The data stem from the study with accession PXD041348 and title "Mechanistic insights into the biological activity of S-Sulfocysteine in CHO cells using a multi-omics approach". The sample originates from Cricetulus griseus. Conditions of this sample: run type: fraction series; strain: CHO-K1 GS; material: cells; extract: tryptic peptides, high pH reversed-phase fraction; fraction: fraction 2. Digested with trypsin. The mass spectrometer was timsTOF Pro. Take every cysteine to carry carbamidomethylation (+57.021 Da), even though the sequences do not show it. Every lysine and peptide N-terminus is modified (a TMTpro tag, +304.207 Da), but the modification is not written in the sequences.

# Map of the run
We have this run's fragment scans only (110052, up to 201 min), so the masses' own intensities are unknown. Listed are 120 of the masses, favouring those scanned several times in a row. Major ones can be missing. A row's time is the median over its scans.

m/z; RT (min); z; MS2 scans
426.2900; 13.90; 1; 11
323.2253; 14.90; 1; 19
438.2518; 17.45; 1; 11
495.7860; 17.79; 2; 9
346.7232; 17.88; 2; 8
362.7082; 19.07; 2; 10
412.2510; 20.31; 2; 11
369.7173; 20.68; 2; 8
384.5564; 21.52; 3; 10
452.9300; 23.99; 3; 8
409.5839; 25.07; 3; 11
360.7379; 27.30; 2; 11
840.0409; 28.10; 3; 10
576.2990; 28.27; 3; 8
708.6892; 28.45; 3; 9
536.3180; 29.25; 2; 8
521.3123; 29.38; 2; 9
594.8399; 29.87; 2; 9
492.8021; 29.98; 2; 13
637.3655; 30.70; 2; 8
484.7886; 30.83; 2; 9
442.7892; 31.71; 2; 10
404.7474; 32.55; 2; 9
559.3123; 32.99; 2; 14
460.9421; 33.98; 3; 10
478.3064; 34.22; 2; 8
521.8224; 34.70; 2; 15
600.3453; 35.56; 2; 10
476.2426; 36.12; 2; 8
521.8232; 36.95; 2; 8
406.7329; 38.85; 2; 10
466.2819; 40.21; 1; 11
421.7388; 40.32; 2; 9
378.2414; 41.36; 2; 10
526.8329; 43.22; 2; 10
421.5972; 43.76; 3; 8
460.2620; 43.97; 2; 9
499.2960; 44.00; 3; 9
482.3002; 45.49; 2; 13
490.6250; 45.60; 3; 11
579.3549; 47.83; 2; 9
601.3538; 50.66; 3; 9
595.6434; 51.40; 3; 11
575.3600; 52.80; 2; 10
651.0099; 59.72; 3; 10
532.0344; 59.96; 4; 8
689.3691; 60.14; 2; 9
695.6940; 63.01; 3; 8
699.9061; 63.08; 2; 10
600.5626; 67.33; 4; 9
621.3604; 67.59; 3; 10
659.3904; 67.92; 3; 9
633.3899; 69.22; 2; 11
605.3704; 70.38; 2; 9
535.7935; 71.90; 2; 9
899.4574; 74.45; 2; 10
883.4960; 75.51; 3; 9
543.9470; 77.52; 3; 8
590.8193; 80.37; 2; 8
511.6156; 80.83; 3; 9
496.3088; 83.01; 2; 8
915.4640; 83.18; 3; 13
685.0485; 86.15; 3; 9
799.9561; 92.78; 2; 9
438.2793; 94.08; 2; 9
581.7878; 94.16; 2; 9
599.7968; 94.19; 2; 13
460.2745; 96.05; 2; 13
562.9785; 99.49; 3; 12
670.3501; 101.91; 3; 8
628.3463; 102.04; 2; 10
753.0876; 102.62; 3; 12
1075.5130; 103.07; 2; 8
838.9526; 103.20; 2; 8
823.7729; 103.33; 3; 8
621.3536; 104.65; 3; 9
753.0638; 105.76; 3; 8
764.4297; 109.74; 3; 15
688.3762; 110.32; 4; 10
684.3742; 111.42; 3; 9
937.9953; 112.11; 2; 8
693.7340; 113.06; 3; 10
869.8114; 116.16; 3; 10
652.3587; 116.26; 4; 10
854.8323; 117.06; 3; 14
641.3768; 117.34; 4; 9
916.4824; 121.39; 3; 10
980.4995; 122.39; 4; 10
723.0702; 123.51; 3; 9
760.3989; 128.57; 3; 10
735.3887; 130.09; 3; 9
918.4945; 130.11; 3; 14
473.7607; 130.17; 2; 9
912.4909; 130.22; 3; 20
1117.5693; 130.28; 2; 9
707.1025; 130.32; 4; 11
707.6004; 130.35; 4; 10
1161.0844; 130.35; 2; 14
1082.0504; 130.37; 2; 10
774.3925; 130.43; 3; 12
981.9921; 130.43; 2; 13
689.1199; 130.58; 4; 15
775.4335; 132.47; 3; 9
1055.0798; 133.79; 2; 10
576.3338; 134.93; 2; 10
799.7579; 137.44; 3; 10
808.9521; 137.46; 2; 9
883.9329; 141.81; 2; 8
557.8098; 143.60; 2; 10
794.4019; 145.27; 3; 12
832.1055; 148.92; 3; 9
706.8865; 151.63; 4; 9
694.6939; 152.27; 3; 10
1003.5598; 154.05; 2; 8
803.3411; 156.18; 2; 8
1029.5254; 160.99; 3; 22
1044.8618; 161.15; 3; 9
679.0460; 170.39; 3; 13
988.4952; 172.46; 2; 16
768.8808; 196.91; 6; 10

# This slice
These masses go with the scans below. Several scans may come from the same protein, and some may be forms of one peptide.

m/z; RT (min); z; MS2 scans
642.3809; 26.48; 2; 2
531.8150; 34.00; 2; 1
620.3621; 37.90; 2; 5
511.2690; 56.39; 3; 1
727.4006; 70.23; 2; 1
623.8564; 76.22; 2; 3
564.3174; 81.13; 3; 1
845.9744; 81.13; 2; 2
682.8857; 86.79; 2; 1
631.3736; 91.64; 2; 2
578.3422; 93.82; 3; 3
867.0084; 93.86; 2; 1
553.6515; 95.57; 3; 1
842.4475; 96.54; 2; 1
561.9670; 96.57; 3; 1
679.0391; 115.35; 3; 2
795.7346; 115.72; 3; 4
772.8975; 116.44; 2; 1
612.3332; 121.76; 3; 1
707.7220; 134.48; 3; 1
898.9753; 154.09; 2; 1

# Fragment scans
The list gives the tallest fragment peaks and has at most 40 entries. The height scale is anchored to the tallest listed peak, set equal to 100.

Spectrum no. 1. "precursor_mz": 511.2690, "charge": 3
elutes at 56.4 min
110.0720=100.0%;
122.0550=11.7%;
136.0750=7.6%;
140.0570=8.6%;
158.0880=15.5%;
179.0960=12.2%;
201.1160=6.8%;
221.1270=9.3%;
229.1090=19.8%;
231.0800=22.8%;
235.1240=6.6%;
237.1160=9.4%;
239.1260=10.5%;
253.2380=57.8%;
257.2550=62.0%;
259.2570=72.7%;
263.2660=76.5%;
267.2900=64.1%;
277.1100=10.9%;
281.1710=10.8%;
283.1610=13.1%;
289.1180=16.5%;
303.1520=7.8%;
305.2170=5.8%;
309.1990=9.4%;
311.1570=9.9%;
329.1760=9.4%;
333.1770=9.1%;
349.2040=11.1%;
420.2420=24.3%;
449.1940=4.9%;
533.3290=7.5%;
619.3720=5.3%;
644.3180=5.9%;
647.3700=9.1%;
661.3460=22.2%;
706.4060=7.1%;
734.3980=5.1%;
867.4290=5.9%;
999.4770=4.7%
Candidate: DLNSHNCLVR
Match confidence: 99%
Close rivals: -
From: LIM domain kinase 1 (Limk1, A0A9J7FZA7)
Peak annotations:
110.0720=100.0% "imm H";
122.0550=11.7% "unknown";
136.0750=7.6% "unknown";
140.0570=8.6% "unknown";
158.0880=15.5% "unknown";
179.0960=12.2% "unknown";
201.1160=6.8% "unknown";
221.1270=9.3% "unknown";
229.1090=19.8% "unknown";
231.0800=22.8% "unknown";
235.1240=6.6% "unknown";
237.1160=9.4% "unknown";
239.1260=10.5% "unknown";
253.2380=57.8% "unknown";
257.2550=62.0% "unknown";
259.2570=72.7% "unknown";
263.2660=76.5% "unknown";
267.2900=64.1% "unknown";
277.1100=10.9% "unknown";
281.1710=10.8% "unknown";
283.1610=13.1% "unknown";
289.1180=16.5% "unknown";
303.1520=7.8% "unknown";
305.2170=5.8% "intact tag";
309.1990=9.4% "unknown";
311.1570=9.9% "unknown";
329.1760=9.4% "unknown";
333.1770=9.1% "unknown";
349.2040=11.1% "unknown";
420.2420=24.3% "b1";
449.1940=4.9% "unknown";
533.3290=7.5% "b2";
619.3720=5.3% "a3";
644.3180=5.9% "y5-NH3";
647.3700=9.1% "b3";
661.3460=22.2% "y5";
706.4060=7.1% "a4";
734.3980=5.1% "b4";
867.4290=5.9% "y7-H2O";
999.4770=4.7% "y8"

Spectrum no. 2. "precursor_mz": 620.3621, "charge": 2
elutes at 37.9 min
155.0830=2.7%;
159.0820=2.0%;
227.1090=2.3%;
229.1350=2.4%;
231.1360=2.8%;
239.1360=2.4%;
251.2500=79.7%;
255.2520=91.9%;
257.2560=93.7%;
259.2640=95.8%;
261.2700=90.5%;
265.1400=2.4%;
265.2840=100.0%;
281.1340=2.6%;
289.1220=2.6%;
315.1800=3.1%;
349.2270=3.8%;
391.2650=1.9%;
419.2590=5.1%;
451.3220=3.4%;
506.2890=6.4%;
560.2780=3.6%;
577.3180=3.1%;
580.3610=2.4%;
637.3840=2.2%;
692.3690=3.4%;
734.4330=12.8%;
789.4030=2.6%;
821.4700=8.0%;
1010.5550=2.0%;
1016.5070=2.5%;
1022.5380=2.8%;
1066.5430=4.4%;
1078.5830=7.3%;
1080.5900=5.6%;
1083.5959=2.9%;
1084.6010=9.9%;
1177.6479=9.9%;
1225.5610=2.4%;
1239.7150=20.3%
Candidate: GGSGPEK
Match confidence: 40%
Close rivals: GGGSPEK (35%)
Peak annotations, assuming the first:
155.0830=2.7% "unknown";
159.0820=2.0% "unknown";
227.1090=2.3% "unknown";
229.1350=2.4% "unknown";
231.1360=2.8% "unknown";
239.1360=2.4% "unknown";
251.2500=79.7% "unknown";
255.2520=91.9% "unknown";
257.2560=93.7% "unknown";
259.2640=95.8% "unknown";
261.2700=90.5% "unknown";
265.1400=2.4% "unknown";
265.2840=100.0% "unknown";
281.1340=2.6% "unknown";
289.1220=2.6% "unknown";
315.1800=3.1% "unknown";
349.2270=3.8% "unknown";
391.2650=1.9% "a2";
419.2590=5.1% "b2";
451.3220=3.4% "y1";
506.2890=6.4% "b3";
560.2780=3.6% "unknown";
577.3180=3.1% "unknown";
580.3610=2.4% "y2";
637.3840=2.2% "unknown";
692.3690=3.4% "unknown";
734.4330=12.8% "y4";
789.4030=2.6% "b6";
821.4700=8.0% "y5";
1010.5550=2.0% "unknown";
1016.5070=2.5% "unknown";
1022.5380=2.8% "unknown";
1066.5430=4.4% "unknown";
1078.5830=7.3% "unknown";
1080.5900=5.6% "unknown";
1083.5959=2.9% "unknown";
1084.6010=9.9% "unknown";
1177.6479=9.9% "unknown";
1225.5610=2.4% "unknown";
1239.7150=20.3% "p"

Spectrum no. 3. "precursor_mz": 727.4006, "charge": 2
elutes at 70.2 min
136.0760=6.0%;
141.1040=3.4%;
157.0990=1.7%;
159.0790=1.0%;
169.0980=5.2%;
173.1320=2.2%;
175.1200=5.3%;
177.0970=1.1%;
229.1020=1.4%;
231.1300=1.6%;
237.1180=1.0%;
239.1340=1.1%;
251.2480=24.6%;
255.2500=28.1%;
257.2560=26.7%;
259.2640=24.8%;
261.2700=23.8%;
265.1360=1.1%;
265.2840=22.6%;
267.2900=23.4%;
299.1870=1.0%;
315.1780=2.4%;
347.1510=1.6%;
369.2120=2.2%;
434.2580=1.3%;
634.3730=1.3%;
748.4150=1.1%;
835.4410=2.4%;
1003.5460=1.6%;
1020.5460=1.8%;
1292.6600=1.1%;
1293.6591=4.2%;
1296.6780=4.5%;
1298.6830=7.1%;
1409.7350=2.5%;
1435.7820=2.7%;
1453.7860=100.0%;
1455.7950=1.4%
Candidate: ETVNSPAIYR
Match confidence: 90%
Close rivals: -
From: U3 small nucleolar RNA-associated protein 11 (Utp11, G3HE02)
Peak annotations:
136.0760=6.0% "imm Y";
141.1040=3.4% "unknown";
157.0990=1.7% "unknown";
159.0790=1.0% "unknown";
169.0980=5.2% "unknown";
173.1320=2.2% "unknown";
175.1200=5.3% "y1";
177.0970=1.1% "unknown";
229.1020=1.4% "unknown";
231.1300=1.6% "unknown";
237.1180=1.0% "unknown";
239.1340=1.1% "unknown";
251.2480=24.6% "unknown";
255.2500=28.1% "unknown";
257.2560=26.7% "unknown";
259.2640=24.8% "unknown";
261.2700=23.8% "unknown";
265.1360=1.1% "unknown";
265.2840=22.6% "unknown";
267.2900=23.4% "unknown";
299.1870=1.0% "unknown";
315.1780=2.4% "unknown";
347.1510=1.6% "unknown";
369.2120=2.2% "unknown";
434.2580=1.3% "b1";
634.3730=1.3% "b3";
748.4150=1.1% "b4";
835.4410=2.4% "b5";
1003.5460=1.6% "b7";
1020.5460=1.8% "y9";
1292.6600=1.1% "unknown";
1293.6591=4.2% "unknown";
1296.6780=4.5% "unknown";
1298.6830=7.1% "unknown";
1409.7350=2.5% "unknown";
1435.7820=2.7% "unknown";
1453.7860=100.0% "unknown";
1455.7950=1.4% "unknown"

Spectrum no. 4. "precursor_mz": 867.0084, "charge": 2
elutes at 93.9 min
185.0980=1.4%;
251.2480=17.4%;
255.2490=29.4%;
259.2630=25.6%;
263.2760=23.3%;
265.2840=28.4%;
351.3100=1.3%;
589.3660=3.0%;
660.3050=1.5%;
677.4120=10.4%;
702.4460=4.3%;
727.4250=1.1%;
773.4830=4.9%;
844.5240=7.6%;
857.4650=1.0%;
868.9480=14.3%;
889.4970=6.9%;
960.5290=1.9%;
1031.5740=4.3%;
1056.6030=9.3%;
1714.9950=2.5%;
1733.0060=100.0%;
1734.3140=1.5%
Candidate: GNIIAAPDPEK
Match confidence: 99%
Close rivals: -
From: alpha-mannosidase (I79_003606, G3H0F1)
Peak annotations:
185.0980=1.4% "unknown";
251.2480=17.4% "unknown";
255.2490=29.4% "unknown";
259.2630=25.6% "unknown";
263.2760=23.3% "unknown";
265.2840=28.4% "unknown";
351.3100=1.3% "unknown";
589.3660=3.0% "b3";
660.3050=1.5% "unknown";
677.4120=10.4% "y3";
702.4460=4.3% "b4";
727.4250=1.1% "unknown";
773.4830=4.9% "b5";
844.5240=7.6% "b6";
857.4650=1.0% "unknown";
868.9480=14.3% "unknown";
889.4970=6.9% "y5";
960.5290=1.9% "y6";
1031.5740=4.3% "y7";
1056.6030=9.3% "b8";
1714.9950=2.5% "unknown";
1733.0060=100.0% "p";
1734.3140=1.5% "unknown"

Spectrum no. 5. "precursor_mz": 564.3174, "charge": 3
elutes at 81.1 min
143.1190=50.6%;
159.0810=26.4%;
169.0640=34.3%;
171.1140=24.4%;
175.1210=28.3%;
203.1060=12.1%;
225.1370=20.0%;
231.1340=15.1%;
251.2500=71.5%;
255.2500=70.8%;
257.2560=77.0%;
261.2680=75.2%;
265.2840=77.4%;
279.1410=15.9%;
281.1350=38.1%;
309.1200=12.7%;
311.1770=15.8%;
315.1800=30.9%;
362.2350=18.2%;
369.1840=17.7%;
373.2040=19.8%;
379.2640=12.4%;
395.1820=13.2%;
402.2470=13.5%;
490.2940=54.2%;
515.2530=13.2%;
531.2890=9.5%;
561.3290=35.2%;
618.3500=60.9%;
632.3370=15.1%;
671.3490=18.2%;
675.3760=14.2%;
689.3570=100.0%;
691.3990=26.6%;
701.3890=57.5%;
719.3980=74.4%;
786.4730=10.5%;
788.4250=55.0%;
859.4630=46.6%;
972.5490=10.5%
Candidate: GQAGTLAVGTEGGLR
Match confidence: 99%
Close rivals: -
From: alpha-mannosidase (I79_003606, G3H0F1)
Peak annotations:
143.1190=50.6% "internal AV-CO";
159.0810=26.4% "unknown";
169.0640=34.3% "unknown";
171.1140=24.4% "internal AV";
175.1210=28.3% "y1";
203.1060=12.1% "unknown";
225.1370=20.0% "unknown";
231.1340=15.1% "unknown";
251.2500=71.5% "unknown";
255.2500=70.8% "unknown";
257.2560=77.0% "unknown";
261.2680=75.2% "unknown";
265.2840=77.4% "unknown";
279.1410=15.9% "unknown";
281.1350=38.1% "unknown";
309.1200=12.7% "unknown";
311.1770=15.8% "unknown";
315.1800=30.9% "unknown";
362.2350=18.2% "b1";
369.1840=17.7% "unknown";
373.2040=19.8% "unknown";
379.2640=12.4% "unknown";
395.1820=13.2% "unknown";
402.2470=13.5% "y4";
490.2940=54.2% "b2";
515.2530=13.2% "unknown";
531.2890=9.5% "y5";
561.3290=35.2% "b3";
618.3500=60.9% "b4";
632.3370=15.1% "y6";
671.3490=18.2% "y7-H2O";
675.3760=14.2% "unknown";
689.3570=100.0% "y7";
691.3990=26.6% "unknown";
701.3890=57.5% "b5-H2O";
719.3980=74.4% "b5";
786.4730=10.5% "unknown";
788.4250=55.0% "y8";
859.4630=46.6% "y9";
972.5490=10.5% "y10"

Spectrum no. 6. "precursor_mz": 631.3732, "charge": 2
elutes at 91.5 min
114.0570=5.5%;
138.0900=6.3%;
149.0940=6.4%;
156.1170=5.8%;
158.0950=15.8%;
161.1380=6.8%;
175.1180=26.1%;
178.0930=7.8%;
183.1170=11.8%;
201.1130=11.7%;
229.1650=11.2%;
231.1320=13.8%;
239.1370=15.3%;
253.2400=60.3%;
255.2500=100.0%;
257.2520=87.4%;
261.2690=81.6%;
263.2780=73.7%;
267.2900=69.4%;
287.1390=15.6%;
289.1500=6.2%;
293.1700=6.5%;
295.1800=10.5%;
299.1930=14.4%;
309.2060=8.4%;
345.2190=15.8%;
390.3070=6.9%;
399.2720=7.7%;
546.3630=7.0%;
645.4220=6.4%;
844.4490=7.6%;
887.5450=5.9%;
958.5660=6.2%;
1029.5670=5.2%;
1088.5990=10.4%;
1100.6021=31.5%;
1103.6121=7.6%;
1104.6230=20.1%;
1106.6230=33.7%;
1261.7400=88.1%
Candidate: IQVLEAER
Match confidence: 90%
Close rivals: -
From: Centrosomal protein of 55 kDa (A0A8C2M3T8)
Peak annotations:
114.0570=5.5% "unknown";
138.0900=6.3% "unknown";
149.0940=6.4% "unknown";
156.1170=5.8% "unknown";
158.0950=15.8% "unknown";
161.1380=6.8% "unknown";
175.1180=26.1% "y1";
178.0930=7.8% "unknown";
183.1170=11.8% "unknown";
201.1130=11.7% "unknown";
229.1650=11.2% "unknown";
231.1320=13.8% "unknown";
239.1370=15.3% "unknown";
253.2400=60.3% "unknown";
255.2500=100.0% "unknown";
257.2520=87.4% "unknown";
261.2690=81.6% "unknown";
263.2780=73.7% "unknown";
267.2900=69.4% "unknown";
287.1390=15.6% "unknown";
289.1500=6.2% "unknown";
293.1700=6.5% "unknown";
295.1800=10.5% "unknown";
299.1930=14.4% "unknown";
309.2060=8.4% "unknown";
345.2190=15.8% "unknown";
390.3070=6.9% "unknown";
399.2720=7.7% "unknown";
546.3630=7.0% "unknown";
645.4220=6.4% "b3";
844.4490=7.6% "y7";
887.5450=5.9% "b5";
958.5660=6.2% "unknown";
1029.5670=5.2% "unknown";
1088.5990=10.4% "unknown";
1100.6021=31.5% "unknown";
1103.6121=7.6% "unknown";
1104.6230=20.1% "unknown";
1106.6230=33.7% "unknown";
1261.7400=88.1% "p"

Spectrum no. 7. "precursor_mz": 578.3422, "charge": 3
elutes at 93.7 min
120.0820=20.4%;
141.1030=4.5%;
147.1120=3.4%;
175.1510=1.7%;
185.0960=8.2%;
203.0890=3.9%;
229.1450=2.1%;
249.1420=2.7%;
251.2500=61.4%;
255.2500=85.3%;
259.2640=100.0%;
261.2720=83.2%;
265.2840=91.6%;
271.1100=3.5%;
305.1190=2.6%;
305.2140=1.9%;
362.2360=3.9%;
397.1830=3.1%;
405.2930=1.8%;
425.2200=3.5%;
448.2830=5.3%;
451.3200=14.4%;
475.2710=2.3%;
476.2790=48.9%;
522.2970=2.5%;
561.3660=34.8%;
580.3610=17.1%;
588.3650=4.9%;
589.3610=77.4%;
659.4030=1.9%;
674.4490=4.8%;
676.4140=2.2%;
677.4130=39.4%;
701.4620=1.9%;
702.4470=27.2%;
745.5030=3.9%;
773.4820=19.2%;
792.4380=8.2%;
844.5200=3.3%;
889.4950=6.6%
The same neutral mass as scan 4, at another charge and at about the same time. Recurring here: scan 4's b3, b4, b5, b6, y3 and y5.
Candidate: GNIIAAPDPEK
Match confidence: 99%
Close rivals: -
From: alpha-mannosidase (I79_003606, G3H0F1)
Peak annotations:
120.0820=20.4% "unknown";
141.1030=4.5% "unknown";
147.1120=3.4% "unknown";
175.1510=1.7% "unknown";
185.0960=8.2% "unknown";
203.0890=3.9% "unknown";
229.1450=2.1% "unknown";
249.1420=2.7% "unknown";
251.2500=61.4% "unknown";
255.2500=85.3% "unknown";
259.2640=100.0% "unknown";
261.2720=83.2% "unknown";
265.2840=91.6% "unknown";
271.1100=3.5% "unknown";
305.1190=2.6% "unknown";
305.2140=1.9% "intact tag";
362.2360=3.9% "b1";
397.1830=3.1% "unknown";
405.2930=1.8% "unknown";
425.2200=3.5% "unknown";
448.2830=5.3% "a2";
451.3200=14.4% "y1";
475.2710=2.3% "unknown";
476.2790=48.9% "b2";
522.2970=2.5% "unknown";
561.3660=34.8% "a3";
580.3610=17.1% "y2";
588.3650=4.9% "unknown";
589.3610=77.4% "b3";
659.4030=1.9% "y3-H2O";
674.4490=4.8% "a4";
676.4140=2.2% "unknown";
677.4130=39.4% "y3";
701.4620=1.9% "unknown";
702.4470=27.2% "b4";
745.5030=3.9% "unknown";
773.4820=19.2% "b5";
792.4380=8.2% "y4";
844.5200=3.3% "b6";
889.4950=6.6% "y5"

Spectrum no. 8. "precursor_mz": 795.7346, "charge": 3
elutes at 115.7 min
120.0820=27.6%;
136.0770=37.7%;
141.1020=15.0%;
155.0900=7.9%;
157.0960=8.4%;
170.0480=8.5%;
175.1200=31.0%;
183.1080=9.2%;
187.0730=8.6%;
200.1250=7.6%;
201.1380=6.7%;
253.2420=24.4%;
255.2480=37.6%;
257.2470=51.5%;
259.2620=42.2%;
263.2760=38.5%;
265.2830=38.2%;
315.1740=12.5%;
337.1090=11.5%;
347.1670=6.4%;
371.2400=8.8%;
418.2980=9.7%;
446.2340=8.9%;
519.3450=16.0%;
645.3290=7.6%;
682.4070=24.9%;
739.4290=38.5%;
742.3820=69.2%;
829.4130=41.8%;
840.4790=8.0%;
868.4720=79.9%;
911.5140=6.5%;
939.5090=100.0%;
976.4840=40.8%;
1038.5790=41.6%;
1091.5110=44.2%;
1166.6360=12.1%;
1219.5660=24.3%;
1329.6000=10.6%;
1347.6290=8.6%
Candidate: LTYGEAVQQDFSPAQVGDR
Match confidence: 99%
Close rivals: -
From: alpha-mannosidase (I79_003606, G3H0F1)
Peak annotations:
120.0820=27.6% "imm F";
136.0770=37.7% "imm Y";
141.1020=15.0% "unknown";
155.0900=7.9% "unknown";
157.0960=8.4% "internal VG";
170.0480=8.5% "unknown";
175.1200=31.0% "y1";
183.1080=9.2% "unknown";
187.0730=8.6% "internal GE";
200.1250=7.6% "unknown";
201.1380=6.7% "unknown";
253.2420=24.4% "unknown";
255.2480=37.6% "unknown";
257.2470=51.5% "unknown";
259.2620=42.2% "unknown";
263.2760=38.5% "unknown";
265.2830=38.2% "unknown";
315.1740=12.5% "unknown";
337.1090=11.5% "unknown";
347.1670=6.4% "y3";
371.2400=8.8% "unknown";
418.2980=9.7% "b1";
446.2340=8.9% "y4";
519.3450=16.0% "b2";
645.3290=7.6% "y6";
682.4070=24.9% "b3";
739.4290=38.5% "b4";
742.3820=69.2% "y7";
829.4130=41.8% "y8";
840.4790=8.0% "a5";
868.4720=79.9% "b5";
911.5140=6.5% "a6";
939.5090=100.0% "b6";
976.4840=40.8% "y9";
1038.5790=41.6% "b7";
1091.5110=44.2% "y10";
1166.6360=12.1% "b8";
1219.5660=24.3% "y11";
1329.6000=10.6% "unknown";
1347.6290=8.6% "y12"

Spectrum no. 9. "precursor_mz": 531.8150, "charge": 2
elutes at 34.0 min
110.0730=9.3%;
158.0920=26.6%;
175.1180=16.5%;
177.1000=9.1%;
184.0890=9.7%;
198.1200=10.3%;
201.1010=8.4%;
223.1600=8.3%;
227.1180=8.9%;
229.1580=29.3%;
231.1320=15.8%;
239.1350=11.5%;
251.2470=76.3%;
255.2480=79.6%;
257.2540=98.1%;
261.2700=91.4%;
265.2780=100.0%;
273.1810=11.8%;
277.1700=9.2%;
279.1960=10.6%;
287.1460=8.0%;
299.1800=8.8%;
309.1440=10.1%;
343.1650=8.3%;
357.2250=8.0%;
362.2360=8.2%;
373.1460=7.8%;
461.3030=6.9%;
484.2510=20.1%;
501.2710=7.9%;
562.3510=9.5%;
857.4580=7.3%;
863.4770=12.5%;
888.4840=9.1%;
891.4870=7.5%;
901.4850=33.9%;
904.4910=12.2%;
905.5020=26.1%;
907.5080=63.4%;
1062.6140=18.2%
Candidate: unidentified

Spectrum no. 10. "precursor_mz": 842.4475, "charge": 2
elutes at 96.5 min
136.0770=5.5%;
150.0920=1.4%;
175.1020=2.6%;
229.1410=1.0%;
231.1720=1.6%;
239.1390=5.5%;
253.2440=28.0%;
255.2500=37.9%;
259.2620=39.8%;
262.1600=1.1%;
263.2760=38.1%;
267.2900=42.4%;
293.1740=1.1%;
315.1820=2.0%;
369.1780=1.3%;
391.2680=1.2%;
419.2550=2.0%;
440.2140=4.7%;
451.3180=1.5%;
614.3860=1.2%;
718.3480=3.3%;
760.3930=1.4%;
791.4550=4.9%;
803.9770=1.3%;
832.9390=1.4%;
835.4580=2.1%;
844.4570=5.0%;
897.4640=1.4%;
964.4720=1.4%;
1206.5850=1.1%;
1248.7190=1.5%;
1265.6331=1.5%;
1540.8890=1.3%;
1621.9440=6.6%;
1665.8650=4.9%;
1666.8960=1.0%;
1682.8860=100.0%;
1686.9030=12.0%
Candidate: NPDEFYYK
Match confidence: 75%
Close rivals: -
From: U3 small nucleolar RNA-associated protein 11 (Utp11, G3HE02), if the peptide is right
Peak annotations:
136.0770=5.5% "imm Y";
150.0920=1.4% "unknown";
175.1020=2.6% "unknown";
229.1410=1.0% "unknown";
231.1720=1.6% "unknown";
239.1390=5.5% "unknown";
253.2440=28.0% "unknown";
255.2500=37.9% "unknown";
259.2620=39.8% "unknown";
262.1600=1.1% "unknown";
263.2760=38.1% "unknown";
267.2900=42.4% "unknown";
293.1740=1.1% "unknown";
315.1820=2.0% "unknown";
369.1780=1.3% "unknown";
391.2680=1.2% "unknown";
419.2550=2.0% "b1";
440.2140=4.7% "unknown";
451.3180=1.5% "y1";
614.3860=1.2% "y2";
718.3480=3.3% "unknown";
760.3930=1.4% "unknown";
791.4550=4.9% "unknown";
803.9770=1.3% "unknown";
832.9390=1.4% "unknown";
835.4580=2.1% "unknown";
844.4570=5.0% "unknown";
897.4640=1.4% "unknown";
964.4720=1.4% "unknown";
1206.5850=1.1% "unknown";
1248.7190=1.5% "unknown";
1265.6331=1.5% "y7";
1540.8890=1.3% "unknown";
1621.9440=6.6% "unknown";
1665.8650=4.9% "unknown";
1666.8960=1.0% "unknown";
1682.8860=100.0% "unknown";
1686.9030=12.0% "unknown"

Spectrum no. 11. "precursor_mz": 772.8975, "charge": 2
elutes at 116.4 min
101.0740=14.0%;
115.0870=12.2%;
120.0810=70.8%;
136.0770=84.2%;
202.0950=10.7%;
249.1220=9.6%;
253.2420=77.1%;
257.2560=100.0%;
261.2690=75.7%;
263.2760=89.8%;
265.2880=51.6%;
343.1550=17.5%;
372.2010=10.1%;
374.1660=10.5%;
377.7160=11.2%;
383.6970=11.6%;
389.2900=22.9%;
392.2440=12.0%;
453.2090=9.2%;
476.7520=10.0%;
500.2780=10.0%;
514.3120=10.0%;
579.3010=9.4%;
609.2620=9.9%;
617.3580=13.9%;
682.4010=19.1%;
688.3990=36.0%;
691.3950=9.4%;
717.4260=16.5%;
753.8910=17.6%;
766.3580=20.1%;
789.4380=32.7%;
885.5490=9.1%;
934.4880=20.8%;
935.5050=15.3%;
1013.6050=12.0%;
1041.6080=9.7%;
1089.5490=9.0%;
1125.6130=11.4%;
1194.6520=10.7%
Candidate: SPQATYEIQFG
Match confidence: 98%
Close rivals: -
From: alpha-mannosidase (I79_003606, G3H0F1)
Peak annotations:
101.0740=14.0% "unknown";
115.0870=12.2% "unknown";
120.0810=70.8% "imm F";
136.0770=84.2% "imm Y";
202.0950=10.7% "unknown";
249.1220=9.6% "unknown";
253.2420=77.1% "unknown";
257.2560=100.0% "unknown";
261.2690=75.7% "unknown";
263.2760=89.8% "unknown";
265.2880=51.6% "unknown";
343.1550=17.5% "unknown";
372.2010=10.1% "unknown";
374.1660=10.5% "unknown";
377.7160=11.2% "unknown";
383.6970=11.6% "unknown";
389.2900=22.9% "unknown";
392.2440=12.0% "b1";
453.2090=9.2% "unknown";
476.7520=10.0% "unknown";
500.2780=10.0% "unknown";
514.3120=10.0% "unknown";
579.3010=9.4% "unknown";
609.2620=9.9% "unknown";
617.3580=13.9% "b3";
682.4010=19.1% "unknown";
688.3990=36.0% "b4";
691.3950=9.4% "unknown";
717.4260=16.5% "unknown";
753.8910=17.6% "unknown";
766.3580=20.1% "unknown";
789.4380=32.7% "b5";
885.5490=9.1% "unknown";
934.4880=20.8% "b6-H2O";
935.5050=15.3% "unknown";
1013.6050=12.0% "unknown";
1041.6080=9.7% "unknown";
1089.5490=9.0% "unknown";
1125.6130=11.4% "unknown";
1194.6520=10.7% "b8"

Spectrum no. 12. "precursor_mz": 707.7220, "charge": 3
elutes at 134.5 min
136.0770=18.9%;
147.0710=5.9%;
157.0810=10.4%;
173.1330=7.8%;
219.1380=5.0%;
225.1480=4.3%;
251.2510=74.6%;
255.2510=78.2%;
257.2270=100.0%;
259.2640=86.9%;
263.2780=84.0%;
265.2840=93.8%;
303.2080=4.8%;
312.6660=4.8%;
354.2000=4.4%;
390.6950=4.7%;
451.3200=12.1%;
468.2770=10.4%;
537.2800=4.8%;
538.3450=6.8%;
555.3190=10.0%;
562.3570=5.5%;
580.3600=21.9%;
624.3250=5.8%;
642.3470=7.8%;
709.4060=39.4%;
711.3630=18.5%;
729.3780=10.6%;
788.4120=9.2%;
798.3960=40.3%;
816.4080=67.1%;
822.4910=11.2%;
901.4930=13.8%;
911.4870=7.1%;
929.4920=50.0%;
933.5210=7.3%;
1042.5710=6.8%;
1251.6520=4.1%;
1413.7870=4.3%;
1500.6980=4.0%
Candidate: YSSSSLLEQLEEK
Match confidence: 99%
Close rivals: -
From: Centrosomal protein of 55 kDa (A0A8C2M3T8)
Peak annotations:
136.0770=18.9% "imm Y";
147.0710=5.9% "unknown";
157.0810=10.4% "unknown";
173.1330=7.8% "unknown";
219.1380=5.0% "unknown";
225.1480=4.3% "unknown";
251.2510=74.6% "unknown";
255.2510=78.2% "unknown";
257.2270=100.0% "unknown";
259.2640=86.9% "unknown";
263.2780=84.0% "unknown";
265.2840=93.8% "unknown";
303.2080=4.8% "unknown";
312.6660=4.8% "unknown";
354.2000=4.4% "unknown";
390.6950=4.7% "unknown";
451.3200=12.1% "y1";
468.2770=10.4% "b1";
537.2800=4.8% "unknown";
538.3450=6.8% "unknown";
555.3190=10.0% "b2";
562.3570=5.5% "y2-H2O";
580.3600=21.9% "y2";
624.3250=5.8% "b3-H2O";
642.3470=7.8% "b3";
709.4060=39.4% "y3";
711.3630=18.5% "b4-H2O";
729.3780=10.6% "b4";
788.4120=9.2% "a5";
798.3960=40.3% "b5-H2O";
816.4080=67.1% "b5";
822.4910=11.2% "y4";
901.4930=13.8% "a6";
911.4870=7.1% "b6-H2O";
929.4920=50.0% "b6";
933.5210=7.3% "y5-NH3";
1042.5710=6.8% "b7";
1251.6520=4.1% "unknown";
1413.7870=4.3% "unknown";
1500.6980=4.0% "unknown"

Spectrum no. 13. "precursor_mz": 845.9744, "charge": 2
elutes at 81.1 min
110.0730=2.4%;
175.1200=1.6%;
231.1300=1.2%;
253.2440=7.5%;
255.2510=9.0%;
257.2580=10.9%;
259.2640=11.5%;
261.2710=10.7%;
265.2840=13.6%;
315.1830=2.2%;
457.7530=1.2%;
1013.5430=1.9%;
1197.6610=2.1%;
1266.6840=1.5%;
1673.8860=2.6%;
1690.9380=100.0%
Candidate: GQAGTLAVGTEGGLR
Match confidence: 60%
Close rivals: -
From: alpha-mannosidase (I79_003606, G3H0F1), if the peptide is right
Peak annotations:
110.0730=2.4% "unknown";
175.1200=1.6% "y1";
231.1300=1.2% "unknown";
253.2440=7.5% "unknown";
255.2510=9.0% "unknown";
257.2580=10.9% "unknown";
259.2640=11.5% "unknown";
261.2710=10.7% "unknown";
265.2840=13.6% "unknown";
315.1830=2.2% "unknown";
457.7530=1.2% "unknown";
1013.5430=1.9% "unknown";
1197.6610=2.1% "unknown";
1266.6840=1.5% "unknown";
1673.8860=2.6% "unknown";
1690.9380=100.0% "p"

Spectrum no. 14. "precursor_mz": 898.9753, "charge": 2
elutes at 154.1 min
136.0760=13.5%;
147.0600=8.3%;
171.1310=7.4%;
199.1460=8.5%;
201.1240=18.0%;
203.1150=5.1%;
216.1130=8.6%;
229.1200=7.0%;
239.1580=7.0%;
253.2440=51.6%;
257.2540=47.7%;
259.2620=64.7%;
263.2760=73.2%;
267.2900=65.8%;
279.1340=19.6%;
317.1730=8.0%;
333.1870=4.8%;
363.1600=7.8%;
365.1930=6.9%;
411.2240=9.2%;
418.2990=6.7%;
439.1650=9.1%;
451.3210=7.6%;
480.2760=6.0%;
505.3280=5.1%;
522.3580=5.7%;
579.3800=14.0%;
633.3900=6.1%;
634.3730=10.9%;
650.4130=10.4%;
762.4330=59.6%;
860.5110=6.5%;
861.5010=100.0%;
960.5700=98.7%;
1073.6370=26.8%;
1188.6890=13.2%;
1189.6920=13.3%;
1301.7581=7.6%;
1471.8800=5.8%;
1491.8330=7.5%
Candidate: LSQEVVLDIGCPY
Match confidence: 99%
Close rivals: -
From: alpha-mannosidase (I79_003606, G3H0F1)
Peak annotations:
136.0760=13.5% "imm Y";
147.0600=8.3% "unknown";
171.1310=7.4% "unknown";
199.1460=8.5% "internal VV";
201.1240=18.0% "internal EV-CO";
203.1150=5.1% "unknown";
216.1130=8.6% "unknown";
229.1200=7.0% "internal EV";
239.1580=7.0% "unknown";
253.2440=51.6% "unknown";
257.2540=47.7% "unknown";
259.2620=64.7% "unknown";
263.2760=73.2% "unknown";
267.2900=65.8% "unknown";
279.1340=19.6% "y2";
317.1730=8.0% "unknown";
333.1870=4.8% "unknown";
363.1600=7.8% "unknown";
365.1930=6.9% "unknown";
411.2240=9.2% "unknown";
418.2990=6.7% "b1";
439.1650=9.1% "y3";
451.3210=7.6% "unknown";
480.2760=6.0% "unknown";
505.3280=5.1% "b2";
522.3580=5.7% "unknown";
579.3800=14.0% "unknown";
633.3900=6.1% "b3";
634.3730=10.9% "unknown";
650.4130=10.4% "unknown";
762.4330=59.6% "b4";
860.5110=6.5% "unknown";
861.5010=100.0% "b5";
960.5700=98.7% "b6";
1073.6370=26.8% "unknown";
1188.6890=13.2% "b8";
1189.6920=13.3% "b8 13C";
1301.7581=7.6% "b9";
1471.8800=5.8% "unknown";
1491.8330=7.5% "unknown"

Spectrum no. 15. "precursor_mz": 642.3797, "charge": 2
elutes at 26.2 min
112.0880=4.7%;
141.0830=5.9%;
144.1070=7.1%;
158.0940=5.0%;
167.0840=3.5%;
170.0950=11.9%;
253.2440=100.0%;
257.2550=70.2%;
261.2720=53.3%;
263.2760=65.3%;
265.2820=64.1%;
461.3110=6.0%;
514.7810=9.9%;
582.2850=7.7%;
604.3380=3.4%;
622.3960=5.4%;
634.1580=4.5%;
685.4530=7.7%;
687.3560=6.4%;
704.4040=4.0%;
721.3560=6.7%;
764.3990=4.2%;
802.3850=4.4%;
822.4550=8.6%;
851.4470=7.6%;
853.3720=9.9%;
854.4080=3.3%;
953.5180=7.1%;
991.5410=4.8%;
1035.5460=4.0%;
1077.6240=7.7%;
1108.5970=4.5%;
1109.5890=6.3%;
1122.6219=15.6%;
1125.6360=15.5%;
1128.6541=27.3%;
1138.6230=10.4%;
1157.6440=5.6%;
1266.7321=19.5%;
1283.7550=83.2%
Candidate: unassigned

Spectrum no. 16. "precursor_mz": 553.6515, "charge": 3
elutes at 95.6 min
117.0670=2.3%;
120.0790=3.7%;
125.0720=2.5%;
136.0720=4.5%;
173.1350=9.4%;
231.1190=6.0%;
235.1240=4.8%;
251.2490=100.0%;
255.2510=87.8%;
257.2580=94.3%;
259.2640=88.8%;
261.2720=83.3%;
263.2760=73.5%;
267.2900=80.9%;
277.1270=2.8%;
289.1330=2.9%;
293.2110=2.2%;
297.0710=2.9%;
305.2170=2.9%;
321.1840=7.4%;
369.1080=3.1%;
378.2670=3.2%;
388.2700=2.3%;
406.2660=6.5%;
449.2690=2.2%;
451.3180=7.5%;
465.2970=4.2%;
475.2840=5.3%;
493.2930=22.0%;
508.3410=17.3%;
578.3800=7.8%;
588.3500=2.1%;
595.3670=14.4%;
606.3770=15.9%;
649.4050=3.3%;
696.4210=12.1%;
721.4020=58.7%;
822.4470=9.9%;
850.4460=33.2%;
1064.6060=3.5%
Candidate: TSLDEITSGK
Match confidence: 99%
Close rivals: -
From: Centrosomal protein of 55 kDa (A0A8C2M3T8)
Peak annotations:
117.0670=2.3% "unknown";
120.0790=3.7% "unknown";
125.0720=2.5% "unknown";
136.0720=4.5% "unknown";
173.1350=9.4% "unknown";
231.1190=6.0% "unknown";
235.1240=4.8% "unknown";
251.2490=100.0% "unknown";
255.2510=87.8% "unknown";
257.2580=94.3% "unknown";
259.2640=88.8% "unknown";
261.2720=83.3% "unknown";
263.2760=73.5% "unknown";
267.2900=80.9% "unknown";
277.1270=2.8% "unknown";
289.1330=2.9% "unknown";
293.2110=2.2% "unknown";
297.0710=2.9% "unknown";
305.2170=2.9% "unknown";
321.1840=7.4% "unknown";
369.1080=3.1% "unknown";
378.2670=3.2% "a1";
388.2700=2.3% "unknown";
406.2660=6.5% "b1";
449.2690=2.2% "unknown";
451.3180=7.5% "y1";
465.2970=4.2% "a2";
475.2840=5.3% "b2-H2O";
493.2930=22.0% "b2";
508.3410=17.3% "y2";
578.3800=7.8% "a3";
588.3500=2.1% "unknown";
595.3670=14.4% "y3";
606.3770=15.9% "b3";
649.4050=3.3% "unknown";
696.4210=12.1% "y4";
721.4020=58.7% "b4";
822.4470=9.9% "a5";
850.4460=33.2% "b5";
1064.6060=3.5% "unknown"

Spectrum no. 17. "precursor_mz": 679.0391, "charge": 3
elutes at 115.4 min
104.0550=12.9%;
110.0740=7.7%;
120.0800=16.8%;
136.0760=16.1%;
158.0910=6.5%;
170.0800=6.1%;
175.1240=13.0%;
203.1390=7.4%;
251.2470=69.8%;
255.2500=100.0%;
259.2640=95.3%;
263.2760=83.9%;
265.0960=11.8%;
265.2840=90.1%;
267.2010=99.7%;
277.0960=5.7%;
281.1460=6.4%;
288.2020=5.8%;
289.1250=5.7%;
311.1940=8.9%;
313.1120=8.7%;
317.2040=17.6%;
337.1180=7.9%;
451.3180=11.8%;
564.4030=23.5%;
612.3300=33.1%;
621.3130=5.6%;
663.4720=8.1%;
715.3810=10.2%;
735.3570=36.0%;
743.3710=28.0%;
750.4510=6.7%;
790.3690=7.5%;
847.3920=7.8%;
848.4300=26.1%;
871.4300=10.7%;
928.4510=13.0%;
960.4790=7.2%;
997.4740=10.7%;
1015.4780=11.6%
Candidate: SYGMQGSVEEVLK
Match confidence: 99%
Close rivals: -
From: alpha-mannosidase (I79_003606, G3H0F1)
Peak annotations:
104.0550=12.9% "unknown";
110.0740=7.7% "unknown";
120.0800=16.8% "unknown";
136.0760=16.1% "imm Y";
158.0910=6.5% "unknown";
170.0800=6.1% "unknown";
175.1240=13.0% "unknown";
203.1390=7.4% "unknown";
251.2470=69.8% "unknown";
255.2500=100.0% "unknown";
259.2640=95.3% "unknown";
263.2760=83.9% "unknown";
265.0960=11.8% "unknown";
265.2840=90.1% "unknown";
267.2010=99.7% "unknown";
277.0960=5.7% "unknown";
281.1460=6.4% "unknown";
288.2020=5.8% "unknown";
289.1250=5.7% "unknown";
311.1940=8.9% "unknown";
313.1120=8.7% "unknown";
317.2040=17.6% "unknown";
337.1180=7.9% "unknown";
451.3180=11.8% "y1";
564.4030=23.5% "y2";
612.3300=33.1% "b3";
621.3130=5.6% "unknown";
663.4720=8.1% "y3";
715.3810=10.2% "a4";
735.3570=36.0% "unknown";
743.3710=28.0% "b4";
750.4510=6.7% "unknown";
790.3690=7.5% "unknown";
847.3920=7.8% "unknown";
848.4300=26.1% "unknown";
871.4300=10.7% "b5";
928.4510=13.0% "b6";
960.4790=7.2% "unknown";
997.4740=10.7% "b7-H2O";
1015.4780=11.6% "b7"

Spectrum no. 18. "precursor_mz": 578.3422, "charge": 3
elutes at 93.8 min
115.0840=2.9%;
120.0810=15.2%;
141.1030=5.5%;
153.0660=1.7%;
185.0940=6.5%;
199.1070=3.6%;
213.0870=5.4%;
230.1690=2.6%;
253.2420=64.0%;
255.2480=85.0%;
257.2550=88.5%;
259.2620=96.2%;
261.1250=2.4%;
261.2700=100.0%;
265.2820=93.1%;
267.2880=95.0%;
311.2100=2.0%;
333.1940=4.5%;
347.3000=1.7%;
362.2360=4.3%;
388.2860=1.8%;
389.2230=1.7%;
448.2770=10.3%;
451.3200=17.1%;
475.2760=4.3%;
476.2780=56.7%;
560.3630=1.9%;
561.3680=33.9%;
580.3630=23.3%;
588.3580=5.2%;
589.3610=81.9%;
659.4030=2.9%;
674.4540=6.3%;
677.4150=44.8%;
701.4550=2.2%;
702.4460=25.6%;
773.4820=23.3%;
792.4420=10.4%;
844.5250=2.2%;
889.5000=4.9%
The same precursor as scan 7 and at about the same time. The peaks in common include that scan's b4, b5, b6, y1, y2, y3, y4 and y5.
Candidate: GNIIAAPDPEK
Match confidence: 99%
Close rivals: -
From: alpha-mannosidase (I79_003606, G3H0F1)
Peak annotations:
115.0840=2.9% "unknown";
120.0810=15.2% "unknown";
141.1030=5.5% "unknown";
153.0660=1.7% "unknown";
185.0940=6.5% "unknown";
199.1070=3.6% "unknown";
213.0870=5.4% "unknown";
230.1690=2.6% "unknown";
253.2420=64.0% "unknown";
255.2480=85.0% "unknown";
257.2550=88.5% "unknown";
259.2620=96.2% "unknown";
261.1250=2.4% "unknown";
261.2700=100.0% "unknown";
265.2820=93.1% "unknown";
267.2880=95.0% "unknown";
311.2100=2.0% "unknown";
333.1940=4.5% "unknown";
347.3000=1.7% "unknown";
362.2360=4.3% "b1";
388.2860=1.8% "unknown";
389.2230=1.7% "unknown";
448.2770=10.3% "unknown";
451.3200=17.1% "y1";
475.2760=4.3% "unknown";
476.2780=56.7% "b2";
560.3630=1.9% "unknown";
561.3680=33.9% "a3";
580.3630=23.3% "y2";
588.3580=5.2% "unknown";
589.3610=81.9% "b3";
659.4030=2.9% "y3-H2O";
674.4540=6.3% "a4";
677.4150=44.8% "y3";
701.4550=2.2% "unknown";
702.4460=25.6% "b4";
773.4820=23.3% "b5";
792.4420=10.4% "y4";
844.5250=2.2% "b6";
889.5000=4.9% "y5"

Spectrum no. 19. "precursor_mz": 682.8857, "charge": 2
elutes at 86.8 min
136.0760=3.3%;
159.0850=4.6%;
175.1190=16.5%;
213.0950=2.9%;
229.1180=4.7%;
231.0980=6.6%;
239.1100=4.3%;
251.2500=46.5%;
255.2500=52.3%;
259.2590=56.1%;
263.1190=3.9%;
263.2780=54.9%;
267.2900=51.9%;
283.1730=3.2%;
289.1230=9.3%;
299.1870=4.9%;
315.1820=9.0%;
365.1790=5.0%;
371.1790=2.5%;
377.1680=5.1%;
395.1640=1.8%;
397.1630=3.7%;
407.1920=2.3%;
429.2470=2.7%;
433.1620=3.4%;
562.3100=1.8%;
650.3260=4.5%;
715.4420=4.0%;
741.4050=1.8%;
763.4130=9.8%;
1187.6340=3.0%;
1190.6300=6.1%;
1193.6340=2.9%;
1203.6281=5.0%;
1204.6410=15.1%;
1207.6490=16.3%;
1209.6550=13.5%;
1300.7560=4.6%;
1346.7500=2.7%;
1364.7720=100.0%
Candidate: SEELLSQVR
Match confidence: 90%
Close rivals: -
From: Centrosomal protein of 55 kDa (A0A8C2M3T8)
Peak annotations:
136.0760=3.3% "unknown";
159.0850=4.6% "unknown";
175.1190=16.5% "y1";
213.0950=2.9% "unknown";
229.1180=4.7% "unknown";
231.0980=6.6% "unknown";
239.1100=4.3% "unknown";
251.2500=46.5% "unknown";
255.2500=52.3% "unknown";
259.2590=56.1% "unknown";
263.1190=3.9% "unknown";
263.2780=54.9% "unknown";
267.2900=51.9% "unknown";
283.1730=3.2% "unknown";
289.1230=9.3% "unknown";
299.1870=4.9% "unknown";
315.1820=9.0% "unknown";
365.1790=5.0% "unknown";
371.1790=2.5% "unknown";
377.1680=5.1% "unknown";
395.1640=1.8% "unknown";
397.1630=3.7% "unknown";
407.1920=2.3% "unknown";
429.2470=2.7% "unknown";
433.1620=3.4% "unknown";
562.3100=1.8% "unknown";
650.3260=4.5% "b3";
715.4420=4.0% "y6";
741.4050=1.8% "unknown";
763.4130=9.8% "b4";
1187.6340=3.0% "unknown";
1190.6300=6.1% "unknown";
1193.6340=2.9% "unknown";
1203.6281=5.0% "unknown";
1204.6410=15.1% "unknown";
1207.6490=16.3% "unknown";
1209.6550=13.5% "unknown";
1300.7560=4.6% "unknown";
1346.7500=2.7% "unknown";
1364.7720=100.0% "p"

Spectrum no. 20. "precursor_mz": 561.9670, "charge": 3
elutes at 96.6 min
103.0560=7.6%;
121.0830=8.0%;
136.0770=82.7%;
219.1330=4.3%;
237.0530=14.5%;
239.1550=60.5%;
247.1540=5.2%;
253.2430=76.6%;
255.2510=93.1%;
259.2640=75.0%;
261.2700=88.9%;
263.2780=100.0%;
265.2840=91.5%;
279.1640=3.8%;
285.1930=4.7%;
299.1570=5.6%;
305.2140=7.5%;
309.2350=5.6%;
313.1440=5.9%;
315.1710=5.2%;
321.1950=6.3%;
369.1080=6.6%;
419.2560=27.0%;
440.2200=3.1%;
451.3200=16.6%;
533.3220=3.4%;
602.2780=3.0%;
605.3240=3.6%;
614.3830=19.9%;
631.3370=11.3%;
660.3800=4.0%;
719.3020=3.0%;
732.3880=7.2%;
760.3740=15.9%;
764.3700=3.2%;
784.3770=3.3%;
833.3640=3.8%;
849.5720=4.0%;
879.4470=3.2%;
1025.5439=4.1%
Candidate: NPDEFYYK
Match confidence: 99%
Close rivals: -
From: U3 small nucleolar RNA-associated protein 11 (Utp11, G3HE02)
Peak annotations:
103.0560=7.6% "unknown";
121.0830=8.0% "unknown";
136.0770=82.7% "imm Y";
219.1330=4.3% "unknown";
237.0530=14.5% "unknown";
239.1550=60.5% "unknown";
247.1540=5.2% "unknown";
253.2430=76.6% "unknown";
255.2510=93.1% "unknown";
259.2640=75.0% "unknown";
261.2700=88.9% "unknown";
263.2780=100.0% "unknown";
265.2840=91.5% "unknown";
279.1640=3.8% "unknown";
285.1930=4.7% "unknown";
299.1570=5.6% "unknown";
305.2140=7.5% "intact tag";
309.2350=5.6% "unknown";
313.1440=5.9% "unknown";
315.1710=5.2% "unknown";
321.1950=6.3% "unknown";
369.1080=6.6% "unknown";
419.2560=27.0% "b1";
440.2200=3.1% "unknown";
451.3200=16.6% "y1";
533.3220=3.4% "unknown";
602.2780=3.0% "unknown";
605.3240=3.6% "unknown";
614.3830=19.9% "y2";
631.3370=11.3% "b3";
660.3800=4.0% "unknown";
719.3020=3.0% "unknown";
732.3880=7.2% "a4";
760.3740=15.9% "b4";
764.3700=3.2% "unknown";
784.3770=3.3% "unknown";
833.3640=3.8% "unknown";
849.5720=4.0% "unknown";
879.4470=3.2% "unknown";
1025.5439=4.1% "unknown"

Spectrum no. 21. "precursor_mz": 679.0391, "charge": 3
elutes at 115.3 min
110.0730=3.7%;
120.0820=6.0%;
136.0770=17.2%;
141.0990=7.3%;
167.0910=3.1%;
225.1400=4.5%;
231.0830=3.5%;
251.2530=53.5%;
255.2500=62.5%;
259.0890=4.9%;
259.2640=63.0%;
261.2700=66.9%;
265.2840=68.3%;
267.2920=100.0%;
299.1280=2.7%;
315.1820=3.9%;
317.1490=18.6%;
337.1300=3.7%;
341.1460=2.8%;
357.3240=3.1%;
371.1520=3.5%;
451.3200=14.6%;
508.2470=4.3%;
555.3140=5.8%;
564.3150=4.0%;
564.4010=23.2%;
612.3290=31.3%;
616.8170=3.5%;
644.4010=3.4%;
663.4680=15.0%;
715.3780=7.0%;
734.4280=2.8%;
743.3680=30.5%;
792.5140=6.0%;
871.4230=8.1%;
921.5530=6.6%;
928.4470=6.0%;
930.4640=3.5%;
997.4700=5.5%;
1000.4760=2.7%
Same precursor as scan 17 and at about the same time. The peaks in common include that scan's b3, b4, b5, b6, y1, y2 and y3.
Candidate: SYGMQGSVEEVLK
Match confidence: 99%
Close rivals: -
From: alpha-mannosidase (I79_003606, G3H0F1)
Peak annotations:
110.0730=3.7% "unknown";
120.0820=6.0% "unknown";
136.0770=17.2% "imm Y";
141.0990=7.3% "unknown";
167.0910=3.1% "unknown";
225.1400=4.5% "unknown";
231.0830=3.5% "unknown";
251.2530=53.5% "unknown";
255.2500=62.5% "unknown";
259.0890=4.9% "unknown";
259.2640=63.0% "unknown";
261.2700=66.9% "unknown";
265.2840=68.3% "unknown";
267.2920=100.0% "unknown";
299.1280=2.7% "unknown";
315.1820=3.9% "unknown";
317.1490=18.6% "unknown";
337.1300=3.7% "unknown";
341.1460=2.8% "unknown";
357.3240=3.1% "unknown";
371.1520=3.5% "unknown";
451.3200=14.6% "y1";
508.2470=4.3% "unknown";
555.3140=5.8% "unknown";
564.3150=4.0% "unknown";
564.4010=23.2% "y2";
612.3290=31.3% "b3";
616.8170=3.5% "unknown";
644.4010=3.4% "unknown";
663.4680=15.0% "y3";
715.3780=7.0% "a4";
734.4280=2.8% "unknown";
743.3680=30.5% "b4";
792.5140=6.0% "y4";
871.4230=8.1% "b5";
921.5530=6.6% "y5";
928.4470=6.0% "b6";
930.4640=3.5% "unknown";
997.4700=5.5% "b7-H2O";
1000.4760=2.7% "unknown"

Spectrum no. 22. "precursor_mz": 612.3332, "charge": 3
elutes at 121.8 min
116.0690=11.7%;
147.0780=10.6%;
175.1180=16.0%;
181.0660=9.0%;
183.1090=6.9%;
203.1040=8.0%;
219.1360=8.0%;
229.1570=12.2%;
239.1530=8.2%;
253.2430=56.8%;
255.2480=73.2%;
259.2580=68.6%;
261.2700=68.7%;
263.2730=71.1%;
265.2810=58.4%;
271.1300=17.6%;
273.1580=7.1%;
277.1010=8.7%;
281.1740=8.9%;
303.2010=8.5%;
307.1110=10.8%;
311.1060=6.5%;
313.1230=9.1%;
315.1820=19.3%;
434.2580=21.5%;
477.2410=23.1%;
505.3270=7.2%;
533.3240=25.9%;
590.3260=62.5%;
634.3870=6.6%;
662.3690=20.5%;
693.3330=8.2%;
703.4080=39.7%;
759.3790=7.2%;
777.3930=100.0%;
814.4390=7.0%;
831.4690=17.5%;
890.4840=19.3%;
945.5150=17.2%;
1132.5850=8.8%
Candidate: EVEDLNQLLSSQR
Match confidence: 99%
Close rivals: -
From: Centrosomal protein of 55 kDa (A0A8C2M3T8)
Peak annotations:
116.0690=11.7% "unknown";
147.0780=10.6% "unknown";
175.1180=16.0% "y1";
181.0660=9.0% "unknown";
183.1090=6.9% "unknown";
203.1040=8.0% "unknown";
219.1360=8.0% "unknown";
229.1570=12.2% "unknown";
239.1530=8.2% "unknown";
253.2430=56.8% "unknown";
255.2480=73.2% "unknown";
259.2580=68.6% "unknown";
261.2700=68.7% "unknown";
263.2730=71.1% "unknown";
265.2810=58.4% "unknown";
271.1300=17.6% "unknown";
273.1580=7.1% "unknown";
277.1010=8.7% "unknown";
281.1740=8.9% "unknown";
303.2010=8.5% "unknown";
307.1110=10.8% "unknown";
311.1060=6.5% "unknown";
313.1230=9.1% "unknown";
315.1820=19.3% "unknown";
434.2580=21.5% "b1";
477.2410=23.1% "y4";
505.3270=7.2% "a2";
533.3240=25.9% "b2";
590.3260=62.5% "y5";
634.3870=6.6% "unknown";
662.3690=20.5% "b3";
693.3330=8.2% "unknown";
703.4080=39.7% "y6";
759.3790=7.2% "b4-H2O";
777.3930=100.0% "b4";
814.4390=7.0% "y7-NH3";
831.4690=17.5% "y7";
890.4840=19.3% "b5";
945.5150=17.2% "y8";
1132.5850=8.8% "b7"

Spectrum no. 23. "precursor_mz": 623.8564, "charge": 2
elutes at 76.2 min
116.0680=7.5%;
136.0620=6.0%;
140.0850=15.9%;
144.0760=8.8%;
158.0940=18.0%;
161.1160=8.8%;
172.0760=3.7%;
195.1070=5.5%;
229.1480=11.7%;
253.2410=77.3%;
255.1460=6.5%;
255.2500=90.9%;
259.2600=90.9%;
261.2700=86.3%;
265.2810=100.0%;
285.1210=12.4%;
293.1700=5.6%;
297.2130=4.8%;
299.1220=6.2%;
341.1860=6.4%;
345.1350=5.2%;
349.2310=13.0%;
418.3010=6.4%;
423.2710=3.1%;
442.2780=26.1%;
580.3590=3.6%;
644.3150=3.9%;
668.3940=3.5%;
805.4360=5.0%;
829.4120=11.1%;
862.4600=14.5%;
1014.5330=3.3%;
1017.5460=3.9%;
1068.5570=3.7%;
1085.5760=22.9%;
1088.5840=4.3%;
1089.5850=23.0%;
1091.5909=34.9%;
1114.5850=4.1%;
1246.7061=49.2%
Candidate: LGNTDGLPR
Match confidence: 90%
Close rivals: -
From: alpha-mannosidase (I79_003606, G3H0F1)
Peak annotations:
116.0680=7.5% "unknown";
136.0620=6.0% "unknown";
140.0850=15.9% "unknown";
144.0760=8.8% "unknown";
158.0940=18.0% "y1-NH3";
161.1160=8.8% "unknown";
172.0760=3.7% "unknown";
195.1070=5.5% "unknown";
229.1480=11.7% "unknown";
253.2410=77.3% "unknown";
255.1460=6.5% "y2-NH3";
255.2500=90.9% "unknown";
259.2600=90.9% "unknown";
261.2700=86.3% "unknown";
265.2810=100.0% "unknown";
285.1210=12.4% "unknown";
293.1700=5.6% "unknown";
297.2130=4.8% "unknown";
299.1220=6.2% "unknown";
341.1860=6.4% "unknown";
345.1350=5.2% "unknown";
349.2310=13.0% "unknown";
418.3010=6.4% "b1";
423.2710=3.1% "unknown";
442.2780=26.1% "y4";
580.3590=3.6% "unknown";
644.3150=3.9% "unknown";
668.3940=3.5% "unknown";
805.4360=5.0% "b5";
829.4120=11.1% "y8";
862.4600=14.5% "b6";
1014.5330=3.3% "unknown";
1017.5460=3.9% "unknown";
1068.5570=3.7% "unknown";
1085.5760=22.9% "unknown";
1088.5840=4.3% "unknown";
1089.5850=23.0% "unknown";
1091.5909=34.9% "unknown";
1114.5850=4.1% "unknown";
1246.7061=49.2% "p"

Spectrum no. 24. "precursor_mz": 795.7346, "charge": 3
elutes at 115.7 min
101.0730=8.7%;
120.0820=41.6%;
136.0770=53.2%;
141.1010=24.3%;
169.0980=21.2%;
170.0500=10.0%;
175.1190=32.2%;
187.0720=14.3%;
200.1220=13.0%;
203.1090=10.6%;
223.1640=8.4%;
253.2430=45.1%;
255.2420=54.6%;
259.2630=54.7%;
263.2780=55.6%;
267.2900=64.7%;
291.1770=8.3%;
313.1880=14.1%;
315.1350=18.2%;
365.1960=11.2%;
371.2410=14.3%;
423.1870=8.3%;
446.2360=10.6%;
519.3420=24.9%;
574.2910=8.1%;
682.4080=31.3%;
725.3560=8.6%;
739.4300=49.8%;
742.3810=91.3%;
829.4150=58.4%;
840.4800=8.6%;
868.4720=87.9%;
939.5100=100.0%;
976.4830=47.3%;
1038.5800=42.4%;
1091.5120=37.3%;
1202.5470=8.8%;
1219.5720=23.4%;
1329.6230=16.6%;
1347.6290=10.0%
Same precursor as scan 8 and at about the same time. The peaks in common include that scan's y1, y4, y7, y8, y9, y10, y11 and y12.
Candidate: LTYGEAVQQDFSPAQVGDR
Match confidence: 99%
Close rivals: -
From: alpha-mannosidase (I79_003606, G3H0F1)
Peak annotations:
101.0730=8.7% "unknown";
120.0820=41.6% "imm F";
136.0770=53.2% "imm Y";
141.1010=24.3% "internal PA-CO";
169.0980=21.2% "internal PA";
170.0500=10.0% "unknown";
175.1190=32.2% "y1";
187.0720=14.3% "internal GE";
200.1220=13.0% "unknown";
203.1090=10.6% "unknown";
223.1640=8.4% "unknown";
253.2430=45.1% "unknown";
255.2420=54.6% "unknown";
259.2630=54.7% "unknown";
263.2780=55.6% "unknown";
267.2900=64.7% "unknown";
291.1770=8.3% "unknown";
313.1880=14.1% "unknown";
315.1350=18.2% "unknown";
365.1960=11.2% "unknown";
371.2410=14.3% "unknown";
423.1870=8.3% "unknown";
446.2360=10.6% "y4";
519.3420=24.9% "b2";
574.2910=8.1% "y5";
682.4080=31.3% "b3";
725.3560=8.6% "y7-NH3";
739.4300=49.8% "b4";
742.3810=91.3% "y7";
829.4150=58.4% "y8";
840.4800=8.6% "a5";
868.4720=87.9% "b5";
939.5100=100.0% "b6";
976.4830=47.3% "y9";
1038.5800=42.4% "b7";
1091.5120=37.3% "y10";
1202.5470=8.8% "y11-NH3";
1219.5720=23.4% "y11";
1329.6230=16.6% "y12-H2O";
1347.6290=10.0% "y12"

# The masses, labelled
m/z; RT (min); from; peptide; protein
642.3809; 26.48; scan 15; unknown; -
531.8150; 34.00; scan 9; unknown; -
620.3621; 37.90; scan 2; GGSGPEK (only a guess); -
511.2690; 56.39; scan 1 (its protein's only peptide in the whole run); DLNSHNCLVR; Limk1 (rests on one peptide)
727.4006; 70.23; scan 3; ETVNSPAIYR; Utp11
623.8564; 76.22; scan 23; LGNTDGLPR; alpha-mannosidase (G3H0F1)
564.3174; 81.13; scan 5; GQAGTLAVGTEGGLR; alpha-mannosidase (G3H0F1)
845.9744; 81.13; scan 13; GQAGTLAVGTEGGLR (uncertain); alpha-mannosidase (G3H0F1), if the peptide is right
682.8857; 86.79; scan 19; SEELLSQVR; Centrosomal protein of 55 kDa (A0A8C2M3T8)
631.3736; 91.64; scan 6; IQVLEAER; Centrosomal protein of 55 kDa (A0A8C2M3T8)
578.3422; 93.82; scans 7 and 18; GNIIAAPDPEK; alpha-mannosidase (G3H0F1)
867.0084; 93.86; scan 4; GNIIAAPDPEK; alpha-mannosidase (G3H0F1)
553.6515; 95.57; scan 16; TSLDEITSGK; Centrosomal protein of 55 kDa (A0A8C2M3T8)
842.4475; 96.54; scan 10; NPDEFYYK (uncertain); Utp11, if the peptide is right
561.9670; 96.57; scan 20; NPDEFYYK; Utp11
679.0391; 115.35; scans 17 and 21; SYGMQGSVEEVLK; alpha-mannosidase (G3H0F1)
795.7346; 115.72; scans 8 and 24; LTYGEAVQQDFSPAQVGDR; alpha-mannosidase (G3H0F1)
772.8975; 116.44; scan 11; SPQATYEIQFG; alpha-mannosidase (G3H0F1)
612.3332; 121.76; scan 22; EVEDLNQLLSSQR; Centrosomal protein of 55 kDa (A0A8C2M3T8)
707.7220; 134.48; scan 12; YSSSSLLEQLEEK; Centrosomal protein of 55 kDa (A0A8C2M3T8)
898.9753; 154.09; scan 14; LSQEVVLDIGCPY; alpha-mannosidase (G3H0F1)

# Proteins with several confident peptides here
- Scans 3 and 20: 2 peptides of U3 small nucleolar RNA-associated protein 11 (Utp11, G3HE02). These scans cover residues 62-69 and 237-246 of its 253 residues. Scan 10 may belong here too.
- Scans 4, 5, 7, 8, 11, 14, 17, 18, 21, 23 and 24: 7 peptides of alpha-mannosidase (I79_003606, G3H0F1). These scans cover residues 80-98, 185-195, 455-467, 505-513, 780-794, 809-821 and 847-857 of its 1093 residues. Scan 13 may belong here too.
- Scans 6, 12, 16, 19 and 22: 5 peptides of Centrosomal protein of 55 kDa (A0A8C2M3T8). These scans cover residues 39-48, 63-70, 95-107, 274-286 and 324-332 of its 518 residues.